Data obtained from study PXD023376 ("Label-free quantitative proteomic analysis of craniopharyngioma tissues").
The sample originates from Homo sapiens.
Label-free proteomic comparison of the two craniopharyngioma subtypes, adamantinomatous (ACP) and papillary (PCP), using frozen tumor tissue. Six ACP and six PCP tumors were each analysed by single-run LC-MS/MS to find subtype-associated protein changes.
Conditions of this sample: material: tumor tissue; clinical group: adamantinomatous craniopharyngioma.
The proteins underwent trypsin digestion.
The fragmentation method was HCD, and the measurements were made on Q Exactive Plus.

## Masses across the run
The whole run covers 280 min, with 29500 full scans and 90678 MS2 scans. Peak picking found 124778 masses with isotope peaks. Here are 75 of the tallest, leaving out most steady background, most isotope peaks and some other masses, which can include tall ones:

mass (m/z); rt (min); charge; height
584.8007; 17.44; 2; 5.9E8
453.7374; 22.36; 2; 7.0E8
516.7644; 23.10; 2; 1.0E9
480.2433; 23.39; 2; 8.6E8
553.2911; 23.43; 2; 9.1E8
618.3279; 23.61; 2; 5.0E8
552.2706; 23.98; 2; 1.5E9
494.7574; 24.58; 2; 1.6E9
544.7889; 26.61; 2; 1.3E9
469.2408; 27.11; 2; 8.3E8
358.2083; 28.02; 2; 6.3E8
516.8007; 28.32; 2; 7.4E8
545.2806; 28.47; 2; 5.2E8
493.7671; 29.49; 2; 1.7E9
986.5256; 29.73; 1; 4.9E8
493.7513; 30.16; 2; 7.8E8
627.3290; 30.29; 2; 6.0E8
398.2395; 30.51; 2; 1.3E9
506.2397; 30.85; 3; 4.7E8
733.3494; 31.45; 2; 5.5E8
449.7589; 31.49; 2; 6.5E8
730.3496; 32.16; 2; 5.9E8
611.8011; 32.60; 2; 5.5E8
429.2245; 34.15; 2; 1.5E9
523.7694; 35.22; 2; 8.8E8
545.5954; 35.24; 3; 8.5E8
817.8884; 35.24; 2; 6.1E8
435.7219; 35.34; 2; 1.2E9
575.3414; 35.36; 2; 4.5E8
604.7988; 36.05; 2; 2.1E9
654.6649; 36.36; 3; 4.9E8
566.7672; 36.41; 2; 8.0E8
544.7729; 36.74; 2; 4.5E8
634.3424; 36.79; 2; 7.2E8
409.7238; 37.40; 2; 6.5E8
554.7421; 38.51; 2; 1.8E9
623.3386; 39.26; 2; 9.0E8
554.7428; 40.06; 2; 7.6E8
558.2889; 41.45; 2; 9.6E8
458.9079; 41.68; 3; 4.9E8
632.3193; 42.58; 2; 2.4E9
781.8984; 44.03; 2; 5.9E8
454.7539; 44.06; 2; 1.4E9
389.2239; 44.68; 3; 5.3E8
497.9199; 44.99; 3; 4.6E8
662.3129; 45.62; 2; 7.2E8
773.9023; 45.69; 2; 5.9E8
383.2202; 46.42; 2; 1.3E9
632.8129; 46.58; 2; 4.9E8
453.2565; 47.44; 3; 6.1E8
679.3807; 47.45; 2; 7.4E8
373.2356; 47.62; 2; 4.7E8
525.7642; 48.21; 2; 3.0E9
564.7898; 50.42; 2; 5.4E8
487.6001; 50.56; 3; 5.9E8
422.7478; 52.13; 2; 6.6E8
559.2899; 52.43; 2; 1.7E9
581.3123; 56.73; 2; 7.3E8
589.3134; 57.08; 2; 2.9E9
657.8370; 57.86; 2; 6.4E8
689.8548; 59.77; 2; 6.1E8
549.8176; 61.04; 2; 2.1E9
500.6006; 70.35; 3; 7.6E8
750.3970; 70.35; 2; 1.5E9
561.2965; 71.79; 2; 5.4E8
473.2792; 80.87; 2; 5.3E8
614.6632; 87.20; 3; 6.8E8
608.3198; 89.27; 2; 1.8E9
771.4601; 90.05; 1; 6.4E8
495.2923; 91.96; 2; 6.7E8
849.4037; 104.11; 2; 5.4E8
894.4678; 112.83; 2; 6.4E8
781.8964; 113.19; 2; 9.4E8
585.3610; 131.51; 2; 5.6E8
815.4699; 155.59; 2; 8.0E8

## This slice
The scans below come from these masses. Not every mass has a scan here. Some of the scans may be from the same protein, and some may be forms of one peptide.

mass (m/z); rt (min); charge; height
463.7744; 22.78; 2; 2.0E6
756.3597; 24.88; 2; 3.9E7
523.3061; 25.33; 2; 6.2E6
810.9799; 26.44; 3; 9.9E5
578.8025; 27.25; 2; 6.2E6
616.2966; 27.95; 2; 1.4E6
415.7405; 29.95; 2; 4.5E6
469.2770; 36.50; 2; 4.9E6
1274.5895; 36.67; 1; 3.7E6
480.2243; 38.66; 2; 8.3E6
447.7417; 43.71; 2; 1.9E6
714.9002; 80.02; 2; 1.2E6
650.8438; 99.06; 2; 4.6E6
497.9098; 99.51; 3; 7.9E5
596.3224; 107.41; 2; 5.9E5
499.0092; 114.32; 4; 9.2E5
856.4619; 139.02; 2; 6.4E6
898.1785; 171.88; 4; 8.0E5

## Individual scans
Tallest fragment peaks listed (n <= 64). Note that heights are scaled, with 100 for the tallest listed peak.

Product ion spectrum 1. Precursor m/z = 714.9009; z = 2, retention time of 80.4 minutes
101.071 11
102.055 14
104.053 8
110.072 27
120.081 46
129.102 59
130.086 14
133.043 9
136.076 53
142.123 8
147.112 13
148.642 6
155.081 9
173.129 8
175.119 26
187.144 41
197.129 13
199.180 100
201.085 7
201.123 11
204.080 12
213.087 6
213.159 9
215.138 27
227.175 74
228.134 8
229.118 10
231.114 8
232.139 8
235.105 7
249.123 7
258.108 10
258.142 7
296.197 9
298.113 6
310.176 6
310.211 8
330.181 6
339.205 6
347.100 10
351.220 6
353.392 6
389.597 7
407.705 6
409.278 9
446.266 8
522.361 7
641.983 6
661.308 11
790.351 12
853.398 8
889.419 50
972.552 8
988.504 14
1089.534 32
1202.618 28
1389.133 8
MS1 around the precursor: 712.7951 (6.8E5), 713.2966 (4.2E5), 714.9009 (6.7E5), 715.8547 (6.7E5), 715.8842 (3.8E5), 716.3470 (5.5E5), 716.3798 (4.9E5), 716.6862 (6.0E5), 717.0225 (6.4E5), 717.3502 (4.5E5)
Fragment matches: y1 at 147.112, y5 at 661.308, y6 at 790.351, y7 at 889.419, y8 at 988.504, y9 at 1089.534, y10 at 1202.618, b2 at 227.175, y1-H2O at 129.102, y1-NH3 at 130.086, y2-NH3 at 258.142, b5-H2O at 522.361, a2 at 199.180, immonium Q at 101.071, immonium E at 102.055
Best match: IIITVVEEQEQK
Confidence in the match: 0.99
Alternative assignments: -
From: Plectin (PLEC, Q15149)

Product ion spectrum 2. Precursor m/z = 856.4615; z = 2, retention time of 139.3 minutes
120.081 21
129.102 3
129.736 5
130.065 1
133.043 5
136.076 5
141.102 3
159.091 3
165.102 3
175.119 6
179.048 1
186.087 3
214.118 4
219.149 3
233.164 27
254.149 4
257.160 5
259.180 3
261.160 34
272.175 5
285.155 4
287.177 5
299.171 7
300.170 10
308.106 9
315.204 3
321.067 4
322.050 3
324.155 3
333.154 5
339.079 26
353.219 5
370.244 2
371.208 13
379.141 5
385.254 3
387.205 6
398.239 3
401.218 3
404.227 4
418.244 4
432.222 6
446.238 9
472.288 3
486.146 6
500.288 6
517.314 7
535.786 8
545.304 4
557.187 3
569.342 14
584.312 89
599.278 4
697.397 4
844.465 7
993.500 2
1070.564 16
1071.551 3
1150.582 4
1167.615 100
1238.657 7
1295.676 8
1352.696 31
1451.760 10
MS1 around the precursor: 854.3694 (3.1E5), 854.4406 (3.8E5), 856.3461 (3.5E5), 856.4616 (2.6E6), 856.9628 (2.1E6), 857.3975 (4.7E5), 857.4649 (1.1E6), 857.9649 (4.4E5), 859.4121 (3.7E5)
Fragment matches: y1 at 175.119, y3 at 385.254, y4 at 472.288, y5 at 569.342, y6 at 697.397, y7 at 844.465, y9 at 1070.564, y9²⁺ at 535.786, y10 at 1167.615, y10²⁺ at 584.312, y11 at 1238.657, y12 at 1295.676, y13 at 1352.696, y14 at 1451.760, b2 at 261.160, b6 at 545.304, y10-NH3 at 1150.582, a2 at 233.164, a6 at 517.314, int. GGA at 186.087, int. VGG at 214.118, int. VGGA at 285.155, int. PPE at 324.155, int. PPEFQ at 599.278, immonium F at 120.081
Best match: LFVGGAPPEFQPSPLR
Confidence in the match: 0.99
Alternative assignments: -
From: Laminin subunit alpha-2 (LAMA2, P24043)

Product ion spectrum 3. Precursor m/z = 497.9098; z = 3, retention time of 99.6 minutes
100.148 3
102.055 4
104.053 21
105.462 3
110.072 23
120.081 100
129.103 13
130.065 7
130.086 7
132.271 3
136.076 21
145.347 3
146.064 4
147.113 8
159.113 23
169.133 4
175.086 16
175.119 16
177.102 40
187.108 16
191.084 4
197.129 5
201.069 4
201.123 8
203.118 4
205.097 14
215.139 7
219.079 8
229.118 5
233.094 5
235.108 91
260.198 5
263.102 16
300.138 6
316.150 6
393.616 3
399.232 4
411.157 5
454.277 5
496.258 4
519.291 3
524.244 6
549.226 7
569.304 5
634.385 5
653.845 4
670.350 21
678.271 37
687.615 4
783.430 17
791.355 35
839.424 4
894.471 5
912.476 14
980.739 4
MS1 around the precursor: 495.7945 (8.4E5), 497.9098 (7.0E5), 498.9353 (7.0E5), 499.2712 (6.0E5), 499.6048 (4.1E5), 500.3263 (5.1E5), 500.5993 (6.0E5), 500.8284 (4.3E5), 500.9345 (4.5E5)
Fragment matches: y1 at 147.113, y2 at 260.198, y4 at 454.277, y5 at 569.304, y6 at 670.350, y7 at 783.430, y8 at 912.476, b2 at 263.102, y1-H2O at 129.103, y1-NH3 at 130.086, y8-H2O at 894.471, a2 at 235.108, int. SV-CO at 159.113, int. SV at 187.108, int. MS-CO at 191.084, int. LT-H2O at 197.129, int. MS-H2O at 201.069, int. VE-CO at 201.123, int. LT at 215.139, int. MS at 219.079, int. VE at 229.118, int. SVE at 316.150, immonium E at 102.055, immonium M at 104.053, immonium H at 110.072, immonium F at 120.081
Best match: DFMSVELTDGHIK
Confidence in the match: 0.99
Alternative assignments: -
From: Laminin subunit alpha-2 (LAMA2, P24043)

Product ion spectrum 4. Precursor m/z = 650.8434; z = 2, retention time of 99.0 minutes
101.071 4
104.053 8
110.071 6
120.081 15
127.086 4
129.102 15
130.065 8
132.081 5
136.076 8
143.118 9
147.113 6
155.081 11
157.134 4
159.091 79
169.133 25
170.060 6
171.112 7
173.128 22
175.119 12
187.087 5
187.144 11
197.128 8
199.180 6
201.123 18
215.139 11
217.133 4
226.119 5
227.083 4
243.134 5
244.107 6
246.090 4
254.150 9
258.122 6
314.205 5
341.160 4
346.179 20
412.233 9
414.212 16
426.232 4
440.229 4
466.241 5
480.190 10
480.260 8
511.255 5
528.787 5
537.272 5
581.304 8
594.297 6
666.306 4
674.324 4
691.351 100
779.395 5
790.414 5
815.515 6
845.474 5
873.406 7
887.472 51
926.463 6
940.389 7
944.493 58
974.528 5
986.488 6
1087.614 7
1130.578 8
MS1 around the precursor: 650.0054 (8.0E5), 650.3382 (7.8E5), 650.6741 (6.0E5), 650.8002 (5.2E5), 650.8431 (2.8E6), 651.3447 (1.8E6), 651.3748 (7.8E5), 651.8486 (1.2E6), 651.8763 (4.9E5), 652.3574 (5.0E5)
Fragment matches: y1 at 175.119, y4 at 466.241, y5 at 537.272, y6 at 594.297, y7 at 691.351, y7²⁺ at 346.179, y8 at 790.414, y9 at 887.472, y10 at 944.493, y11 at 1130.578, b2 at 171.112, b4 at 414.212, y7-NH3 at 674.324, a2 at 143.118, int. GP-CO at 127.086, int. GP at 155.081, int. PV-CO at 169.133, int. PV at 197.128, int. PGA at 226.119, int. WG at 244.107, int. GPV at 254.150, int. AW at 258.122, int. WGP at 341.160, int. WGPV at 440.229, immonium F at 120.081, immonium W at 159.091
Best match: VAWGPVPGASGFR
Confidence in the match: 0.99
Alternative assignments: -
From: Collagen alpha-1(VII) chain (COL7A1, Q02388)

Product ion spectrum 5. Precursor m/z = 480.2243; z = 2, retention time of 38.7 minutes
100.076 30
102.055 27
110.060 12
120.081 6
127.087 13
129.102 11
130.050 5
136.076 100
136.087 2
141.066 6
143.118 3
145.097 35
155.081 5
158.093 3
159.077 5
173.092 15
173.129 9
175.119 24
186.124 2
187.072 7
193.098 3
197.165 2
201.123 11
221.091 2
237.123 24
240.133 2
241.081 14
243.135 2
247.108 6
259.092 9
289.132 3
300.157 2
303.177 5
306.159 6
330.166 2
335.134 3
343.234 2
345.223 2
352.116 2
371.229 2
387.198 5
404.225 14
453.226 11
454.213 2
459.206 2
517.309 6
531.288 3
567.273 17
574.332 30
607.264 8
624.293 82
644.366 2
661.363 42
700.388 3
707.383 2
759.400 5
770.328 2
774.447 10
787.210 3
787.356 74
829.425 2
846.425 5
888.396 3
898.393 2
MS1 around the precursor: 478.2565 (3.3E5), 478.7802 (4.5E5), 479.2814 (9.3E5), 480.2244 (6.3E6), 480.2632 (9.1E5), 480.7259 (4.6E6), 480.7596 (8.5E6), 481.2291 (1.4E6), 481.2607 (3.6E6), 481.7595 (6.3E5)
Fragment matches: y1 at 175.119, y2 at 306.159, y3 at 453.226, y4 at 567.273, y5 at 624.293, y6 at 787.356, y7 at 888.396, b2 at 173.092, y1-NH3 at 158.093, y2-NH3 at 289.132, y5-NH3 at 607.264, y6-NH3 at 770.328, b2-H2O at 155.081, a2 at 145.097, int. YG-CO at 193.098, int. YG at 221.091, int. YGN at 335.134, immonium F at 120.081, immonium Y at 136.076
Best match: ATYGNFMR
Confidence in the match: 0.99
Alternative assignments: -
From: Laminin subunit alpha-2 (LAMA2, P24043)
Apparently also in the isolation window: ADLSGITGAR, 2+, precursor 480.76. Ions: b2 at 187.072, b3 at 300.157, y3 at 303.177, y4 at 404.225, y5 at 517.309, y6 at 574.332, y7 at 661.363, y8 at 774.447

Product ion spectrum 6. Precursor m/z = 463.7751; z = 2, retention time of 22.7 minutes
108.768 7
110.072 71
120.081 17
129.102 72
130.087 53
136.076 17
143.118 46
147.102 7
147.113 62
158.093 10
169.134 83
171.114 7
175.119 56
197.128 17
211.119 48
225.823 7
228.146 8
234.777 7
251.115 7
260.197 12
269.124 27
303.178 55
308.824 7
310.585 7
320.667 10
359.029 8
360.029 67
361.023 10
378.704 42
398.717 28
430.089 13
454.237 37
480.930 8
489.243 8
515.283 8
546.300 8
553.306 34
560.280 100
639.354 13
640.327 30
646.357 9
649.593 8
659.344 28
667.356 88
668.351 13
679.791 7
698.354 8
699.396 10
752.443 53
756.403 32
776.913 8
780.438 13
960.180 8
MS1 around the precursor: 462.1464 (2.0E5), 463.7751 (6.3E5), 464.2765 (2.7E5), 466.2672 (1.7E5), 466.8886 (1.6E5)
Fragment matches: y1 at 147.113, y2 at 260.197, y6 at 699.396, b2 at 228.146, b4 at 454.237, b5 at 553.306, b6 at 667.356, b7 at 780.438, y1-H2O at 129.102, y1-NH3 at 130.087, b2-NH3 at 211.119, a6 at 639.354, a7 at 752.443
Best match: ARPEVNLK
Confidence in the match: 0.98
Alternative assignments: -
From: Laminin subunit alpha-2 (LAMA2, P24043)

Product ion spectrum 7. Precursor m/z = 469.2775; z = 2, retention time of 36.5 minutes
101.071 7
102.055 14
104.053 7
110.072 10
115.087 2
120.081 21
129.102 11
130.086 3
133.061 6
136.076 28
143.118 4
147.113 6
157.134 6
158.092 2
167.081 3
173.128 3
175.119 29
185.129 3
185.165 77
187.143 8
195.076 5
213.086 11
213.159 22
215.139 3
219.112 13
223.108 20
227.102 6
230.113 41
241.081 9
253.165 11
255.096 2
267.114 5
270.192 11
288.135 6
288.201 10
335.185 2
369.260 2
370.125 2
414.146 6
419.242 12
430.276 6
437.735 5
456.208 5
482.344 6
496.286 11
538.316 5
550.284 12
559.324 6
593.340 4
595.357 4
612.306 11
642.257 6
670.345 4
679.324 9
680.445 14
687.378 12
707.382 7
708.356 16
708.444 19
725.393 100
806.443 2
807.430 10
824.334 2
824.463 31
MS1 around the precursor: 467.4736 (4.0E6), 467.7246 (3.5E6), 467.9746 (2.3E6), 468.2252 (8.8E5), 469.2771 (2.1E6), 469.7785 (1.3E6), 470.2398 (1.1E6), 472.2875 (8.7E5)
Fragment matches: y1 at 133.061, y2 at 230.113, y4 at 456.208, y5 at 612.306, y6 at 725.393, y7 at 824.463, b2 at 213.159, b4 at 482.344, b6 at 708.444, y2-NH3 at 213.086, y6-H2O at 707.382, y7-H2O at 806.443, y7-NH3 at 807.430, a2 at 185.165, a6 at 680.445, int. PE at 227.102, int. IR at 270.192, int. VIR at 369.260, int. IRPE at 496.286, immonium E at 102.055
Best match: IVIRPEPN
Confidence in the match: 0.99
Alternative assignments: -
From: Laminin subunit alpha-2 (LAMA2, P24043)

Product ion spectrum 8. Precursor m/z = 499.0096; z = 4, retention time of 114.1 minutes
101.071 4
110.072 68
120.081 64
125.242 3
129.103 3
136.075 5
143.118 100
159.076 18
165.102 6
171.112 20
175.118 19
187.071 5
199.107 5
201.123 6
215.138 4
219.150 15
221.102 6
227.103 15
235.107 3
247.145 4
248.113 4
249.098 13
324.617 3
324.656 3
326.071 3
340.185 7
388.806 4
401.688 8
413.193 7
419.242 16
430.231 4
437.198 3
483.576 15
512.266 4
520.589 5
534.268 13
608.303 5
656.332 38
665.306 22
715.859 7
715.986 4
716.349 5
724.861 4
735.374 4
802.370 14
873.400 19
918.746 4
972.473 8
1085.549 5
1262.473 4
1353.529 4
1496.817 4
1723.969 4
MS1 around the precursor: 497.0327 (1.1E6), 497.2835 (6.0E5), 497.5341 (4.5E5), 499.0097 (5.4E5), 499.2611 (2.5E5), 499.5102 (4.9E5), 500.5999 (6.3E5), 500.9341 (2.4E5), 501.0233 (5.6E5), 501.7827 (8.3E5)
Fragment matches: y1 at 175.118, y3 at 419.242, y4 at 534.268, y5 at 665.306, y6 at 802.370, y6²⁺ at 401.688, y7 at 873.400, y7²⁺ at 437.198, y8 at 972.473, y9 at 1085.549, y11²⁺ at 656.332, y12²⁺ at 724.861, y12³⁺ at 483.576, y15³⁺ at 608.303, b2 at 171.112, y12-H2O²⁺ at 715.859, y12-NH3²⁺ at 716.349, a2 at 143.118, int. PE-CO at 199.107, int. VF-CO at 219.150, int. PE at 227.103, int. VF at 247.145, int. PEI at 340.185, int. FQH at 413.193, immonium Q at 101.071, immonium H at 110.072, immonium F at 120.081
Best match: GIVFQHPEIVAHMDLMR
Confidence in the match: 0.99
Alternative assignments: -
From: Laminin subunit alpha-2 (LAMA2, P24043)

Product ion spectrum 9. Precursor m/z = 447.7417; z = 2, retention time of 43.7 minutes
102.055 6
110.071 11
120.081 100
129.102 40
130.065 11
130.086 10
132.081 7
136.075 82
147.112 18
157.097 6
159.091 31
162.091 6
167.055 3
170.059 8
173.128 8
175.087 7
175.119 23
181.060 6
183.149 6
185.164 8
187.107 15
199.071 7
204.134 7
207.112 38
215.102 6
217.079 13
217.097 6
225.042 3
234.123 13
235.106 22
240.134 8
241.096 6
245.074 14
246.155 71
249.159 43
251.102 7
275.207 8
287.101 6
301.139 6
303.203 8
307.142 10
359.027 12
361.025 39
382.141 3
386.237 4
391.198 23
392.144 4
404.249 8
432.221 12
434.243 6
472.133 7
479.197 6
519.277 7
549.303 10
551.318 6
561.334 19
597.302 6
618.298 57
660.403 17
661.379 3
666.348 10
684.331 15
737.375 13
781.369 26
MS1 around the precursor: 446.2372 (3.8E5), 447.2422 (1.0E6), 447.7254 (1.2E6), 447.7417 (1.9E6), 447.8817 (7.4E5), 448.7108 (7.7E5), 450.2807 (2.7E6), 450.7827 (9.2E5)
Fragment matches: y1 at 147.112, y2 at 204.134, y3 at 303.203, y4 at 434.243, y5 at 597.302, y6 at 684.331, y7²⁺ at 391.198, y1-H2O at 129.102, y1-NH3 at 130.086, y2-NH3 at 187.107, a2 at 183.149, immonium Y at 136.075
Best match: LPSYMVGK
Confidence in the match: 0.99
Alternative assignments: -
From: Indolethylamine N-methyltransferase (INMT, O95050)

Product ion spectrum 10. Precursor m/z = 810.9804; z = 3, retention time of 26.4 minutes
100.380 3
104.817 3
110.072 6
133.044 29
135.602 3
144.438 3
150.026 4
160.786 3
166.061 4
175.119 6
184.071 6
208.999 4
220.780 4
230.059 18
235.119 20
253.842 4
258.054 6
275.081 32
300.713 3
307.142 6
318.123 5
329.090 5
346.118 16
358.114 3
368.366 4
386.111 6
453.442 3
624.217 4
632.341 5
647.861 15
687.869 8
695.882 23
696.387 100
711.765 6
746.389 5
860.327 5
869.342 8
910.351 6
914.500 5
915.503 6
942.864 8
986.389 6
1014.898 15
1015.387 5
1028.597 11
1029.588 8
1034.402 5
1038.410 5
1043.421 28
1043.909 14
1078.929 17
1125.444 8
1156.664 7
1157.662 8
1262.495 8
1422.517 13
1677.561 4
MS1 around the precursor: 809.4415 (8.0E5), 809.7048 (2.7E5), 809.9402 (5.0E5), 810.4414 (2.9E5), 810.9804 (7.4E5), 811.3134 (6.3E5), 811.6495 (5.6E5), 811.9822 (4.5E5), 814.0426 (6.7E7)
Fragment matches: y1 at 175.119, y4 at 624.217, y8 at 1038.410, y9 at 1125.444, y10 at 1262.495, y11 at 1422.517, y11²⁺ at 711.765, y14²⁺ at 869.342, y15²⁺ at 942.864, y16²⁺ at 986.389, y17²⁺ at 1014.898, y18²⁺ at 1043.421, y19²⁺ at 1078.929, b2 at 275.081, b3 at 346.118, b9 at 910.351, y14-H2O²⁺ at 860.327, y18-H2O²⁺ at 1034.402, b2-NH3 at 258.054, b3-NH3 at 329.090, b4-NH3 at 386.111, a1 at 133.044, a3 at 318.123, immonium H at 110.072
Best match: C[Carbamidomethyl]NAGGSFSEVC[Carbamidomethyl]HSQTGQC[Carbamidomethyl]EC[Carbamidomethyl]R
Confidence in the match: 0.99
Alternative assignments: -
From: Laminin subunit alpha-2 (LAMA2, P24043)

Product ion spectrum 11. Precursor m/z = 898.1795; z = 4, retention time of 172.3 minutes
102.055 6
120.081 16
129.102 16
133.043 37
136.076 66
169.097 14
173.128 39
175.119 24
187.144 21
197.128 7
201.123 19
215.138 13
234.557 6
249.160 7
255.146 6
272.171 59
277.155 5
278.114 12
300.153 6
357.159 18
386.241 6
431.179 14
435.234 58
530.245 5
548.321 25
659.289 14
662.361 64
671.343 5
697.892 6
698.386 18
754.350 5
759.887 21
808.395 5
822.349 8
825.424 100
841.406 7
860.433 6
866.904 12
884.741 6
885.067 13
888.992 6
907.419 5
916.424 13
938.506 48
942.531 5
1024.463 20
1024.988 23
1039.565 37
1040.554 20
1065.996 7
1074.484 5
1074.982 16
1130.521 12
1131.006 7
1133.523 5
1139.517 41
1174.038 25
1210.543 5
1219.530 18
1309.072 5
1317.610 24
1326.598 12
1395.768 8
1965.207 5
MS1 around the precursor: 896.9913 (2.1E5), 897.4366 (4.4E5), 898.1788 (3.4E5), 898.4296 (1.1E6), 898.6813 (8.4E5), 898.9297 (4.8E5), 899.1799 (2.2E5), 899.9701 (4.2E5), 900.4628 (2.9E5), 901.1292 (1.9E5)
Fragment matches: y1 at 175.119, y2 at 272.171, y3 at 435.234, y4 at 548.321, y5 at 662.361, y6 at 825.424, y7 at 938.506, y8 at 1039.565, y27³⁺ at 1130.521, b2 at 201.123, b4 at 431.179, b5 at 530.245, b6 at 659.289, b7 at 822.349, b14²⁺ at 866.904, b15²⁺ at 916.424, b17²⁺ at 1024.463, b18²⁺ at 1074.982, b19²⁺ at 1139.517, b20²⁺ at 1219.530, b22²⁺ at 1326.598, b22³⁺ at 884.741, y2-NH3 at 255.146, y6-NH3 at 808.395, y17-NH3²⁺ at 1024.988, b12-NH3²⁺ at 754.350, b15-H2O²⁺ at 907.419, b18-H2O²⁺ at 1065.996, b19-NH3²⁺ at 1131.006, b20-H2O²⁺ at 1210.543, b22-H2O²⁺ at 1317.610, a2 at 173.128, int. LT-CO at 187.144, int. LT-H2O at 197.128, int. LT at 215.138, int. LY-CO at 249.160, int. LY at 277.155, int. YN at 278.114, immonium E at 102.055, immonium C(cam) at 133.043, immonium Y at 136.076
Best match: SLDDVEYKPWQYHAVTDTEC[Carbamidomethyl]LTLYNIYPR
Confidence in the match: 0.99
Alternative assignments: -
From: Laminin subunit alpha-2 (LAMA2, P24043)

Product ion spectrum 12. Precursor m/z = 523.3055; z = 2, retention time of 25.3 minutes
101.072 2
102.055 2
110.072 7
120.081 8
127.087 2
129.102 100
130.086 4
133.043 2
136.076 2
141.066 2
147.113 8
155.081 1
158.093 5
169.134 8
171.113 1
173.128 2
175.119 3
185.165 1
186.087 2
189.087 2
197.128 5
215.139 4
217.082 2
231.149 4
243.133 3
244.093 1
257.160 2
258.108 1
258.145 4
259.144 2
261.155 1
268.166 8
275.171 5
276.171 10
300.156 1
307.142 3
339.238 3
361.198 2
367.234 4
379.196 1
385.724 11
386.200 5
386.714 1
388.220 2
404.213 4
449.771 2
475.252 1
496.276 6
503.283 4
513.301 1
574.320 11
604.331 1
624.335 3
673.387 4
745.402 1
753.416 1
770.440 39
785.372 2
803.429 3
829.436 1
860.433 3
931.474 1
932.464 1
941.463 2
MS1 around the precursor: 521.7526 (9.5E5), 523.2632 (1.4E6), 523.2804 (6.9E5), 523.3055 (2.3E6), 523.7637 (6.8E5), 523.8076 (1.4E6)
Fragment matches: y1 at 147.113, y2 at 275.171, y3 at 404.213, y4 at 503.283, y5 at 574.320, y6 at 673.387, y7 at 770.440, y7²⁺ at 385.724, y8²⁺ at 449.771, b2 at 276.171, y1-H2O at 129.102, y1-NH3 at 130.086, y2-H2O at 257.160, y2-NH3 at 258.145, y3-H2O at 386.200, b2-NH3 at 259.144, int. PVA at 268.166, int. AVE at 300.156, int. PVAV at 367.234, int. PVAVE at 496.276, int. PVAVEQ at 624.335, immonium Q at 101.072, immonium E at 102.055, immonium F at 120.081
Best match: FKPVAVEQK
Confidence in the match: 0.99
Alternative assignments: -
From: Spindle and kinetochore-associated protein 2 (SKA2, Q8WVK7)

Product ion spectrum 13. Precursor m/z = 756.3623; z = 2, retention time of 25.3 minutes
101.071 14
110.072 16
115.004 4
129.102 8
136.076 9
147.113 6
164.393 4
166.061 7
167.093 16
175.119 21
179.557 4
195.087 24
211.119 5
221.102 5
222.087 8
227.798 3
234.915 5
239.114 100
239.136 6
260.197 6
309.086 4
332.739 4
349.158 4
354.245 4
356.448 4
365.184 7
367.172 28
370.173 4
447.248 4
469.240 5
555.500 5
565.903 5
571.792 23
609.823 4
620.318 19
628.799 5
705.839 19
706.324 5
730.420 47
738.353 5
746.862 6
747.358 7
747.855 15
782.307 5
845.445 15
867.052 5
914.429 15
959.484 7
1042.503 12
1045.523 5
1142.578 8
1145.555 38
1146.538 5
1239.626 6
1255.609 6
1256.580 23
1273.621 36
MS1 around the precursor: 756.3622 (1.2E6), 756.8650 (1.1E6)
Fragment matches: y1 at 175.119, y7 at 730.420, y8 at 845.445, y9 at 959.484, y11 at 1145.555, y12 at 1273.621, y13²⁺ at 705.839, b2 at 239.114, b3 at 367.172, b7 at 782.307, y12-H2O at 1255.609, y12-NH3 at 1256.580, y12-NH3²⁺ at 628.799, b2-H2O at 221.102, b3-H2O at 349.158, a2 at 211.119, prec-H2O²⁺ at 747.358, prec-NH3²⁺ at 747.855, immonium Q at 101.071, immonium H at 110.072
Best match: THQGENN[Deamidated]GLANSIR
Confidence in the match: 0.99
Alternative assignments: -
From: Laminin subunit alpha-3 (LAMA3, Q16787)

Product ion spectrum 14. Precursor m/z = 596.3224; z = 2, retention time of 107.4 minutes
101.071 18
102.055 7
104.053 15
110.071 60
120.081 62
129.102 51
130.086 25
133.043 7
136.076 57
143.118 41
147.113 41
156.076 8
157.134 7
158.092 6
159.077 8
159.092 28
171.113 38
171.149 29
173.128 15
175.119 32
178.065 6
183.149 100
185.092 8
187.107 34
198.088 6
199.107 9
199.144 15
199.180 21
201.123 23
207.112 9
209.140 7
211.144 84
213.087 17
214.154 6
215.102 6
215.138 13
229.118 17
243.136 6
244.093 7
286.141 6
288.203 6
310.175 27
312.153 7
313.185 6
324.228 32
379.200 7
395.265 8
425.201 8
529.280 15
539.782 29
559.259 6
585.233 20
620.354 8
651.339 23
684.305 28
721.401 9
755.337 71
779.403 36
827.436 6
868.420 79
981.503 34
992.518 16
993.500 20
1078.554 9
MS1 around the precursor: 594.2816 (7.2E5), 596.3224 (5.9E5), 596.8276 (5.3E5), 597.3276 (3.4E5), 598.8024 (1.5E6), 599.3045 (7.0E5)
Fragment matches: y1 at 147.113, y2 at 310.175, y3 at 425.201, y4 at 585.233, y5 at 684.305, y6 at 755.337, y7 at 868.420, y8 at 981.503, y9 at 1078.554, y9²⁺ at 539.782, b2 at 211.144, b3 at 324.228, y1-H2O at 129.102, y1-NH3 at 130.086, a2 at 183.149, int. AV-CO at 143.118, int. AV at 171.113, int. PLLA at 395.265, immonium C(cam) at 133.043, immonium Y at 136.076
Best match: LPLLAVC[Carbamidomethyl]DYK
Confidence in the match: 0.90
Alternative assignments: -
From: Plectin (PLEC, Q15149)

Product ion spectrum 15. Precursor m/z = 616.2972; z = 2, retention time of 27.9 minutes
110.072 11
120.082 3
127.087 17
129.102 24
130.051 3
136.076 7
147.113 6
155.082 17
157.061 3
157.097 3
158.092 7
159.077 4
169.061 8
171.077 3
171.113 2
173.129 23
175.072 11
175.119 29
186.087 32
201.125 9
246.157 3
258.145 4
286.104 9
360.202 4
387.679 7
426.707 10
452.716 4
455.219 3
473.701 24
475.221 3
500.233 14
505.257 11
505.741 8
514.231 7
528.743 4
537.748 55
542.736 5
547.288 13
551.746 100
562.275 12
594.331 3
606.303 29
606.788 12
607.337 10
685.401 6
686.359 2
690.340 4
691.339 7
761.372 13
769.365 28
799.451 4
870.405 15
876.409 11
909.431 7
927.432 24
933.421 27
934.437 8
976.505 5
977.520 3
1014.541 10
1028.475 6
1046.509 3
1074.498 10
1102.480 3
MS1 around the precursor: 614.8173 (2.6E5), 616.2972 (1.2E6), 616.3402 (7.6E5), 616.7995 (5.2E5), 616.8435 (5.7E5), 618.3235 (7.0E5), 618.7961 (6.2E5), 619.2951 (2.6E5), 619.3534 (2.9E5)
Fragment matches: y1 at 175.119, y3 at 360.202, y5 at 562.275, y6 at 690.340, y7 at 761.372, y8 at 876.409, y9 at 933.421, y10 at 1046.509, b2 at 186.087, y10-H2O at 1028.475, b2-NH3 at 169.061, a2 at 158.092
Best match: ANIGDAQAMGQR
Confidence in the match: 0.99
Alternative assignments: -
From: Alanine aminotransferase 1 (GPT, P24298)

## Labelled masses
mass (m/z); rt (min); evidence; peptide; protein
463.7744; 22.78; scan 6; ARPEVNLK; LAMA2
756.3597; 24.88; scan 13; THQGENN[Deamidated]GLANSIR; LAMA3
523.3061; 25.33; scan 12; FKPVAVEQK; SKA2
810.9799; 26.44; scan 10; C[Carbamidomethyl]NAGGSFSEVC[Carbamidomethyl]HSQTGQC[Carbamidomethyl]EC[Carbamidomethyl]R; LAMA2
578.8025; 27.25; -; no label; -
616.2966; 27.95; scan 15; ANIGDAQAMGQR; GPT
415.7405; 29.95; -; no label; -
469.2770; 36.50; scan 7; IVIRPEPN; LAMA2
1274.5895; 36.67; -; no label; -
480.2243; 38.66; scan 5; ATYGNFMR; LAMA2
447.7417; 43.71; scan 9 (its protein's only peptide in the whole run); LPSYMVGK; INMT (rests on one peptide)
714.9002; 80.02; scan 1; IIITVVEEQEQK; PLEC
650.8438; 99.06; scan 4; VAWGPVPGASGFR; COL7A1
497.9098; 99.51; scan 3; DFMSVELTDGHIK; LAMA2
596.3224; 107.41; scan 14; LPLLAVC[Carbamidomethyl]DYK; PLEC
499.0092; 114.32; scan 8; GIVFQHPEIVAHMDLMR; LAMA2
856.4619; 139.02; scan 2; LFVGGAPPEFQPSPLR; LAMA2
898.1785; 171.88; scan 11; SLDDVEYKPWQYHAVTDTEC[Carbamidomethyl]LTLYNIYPR; LAMA2

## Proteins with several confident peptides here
- Scans 1 and 14: 2 peptides of Plectin (PLEC, Q15149). These scans cover residues 944-953 and 3095-3106 of its 4684 residues.
- Scans 2, 3, 5, 6, 7, 8, 10 and 11: 8 peptides of Laminin subunit alpha-2 (LAMA2, P24043). These scans cover residues 157-185, 920-940, 1209-1225, 1343-1350, 2387-2399, 2483-2490, 2609-2616 and 2660-2675 of its 3122 residues.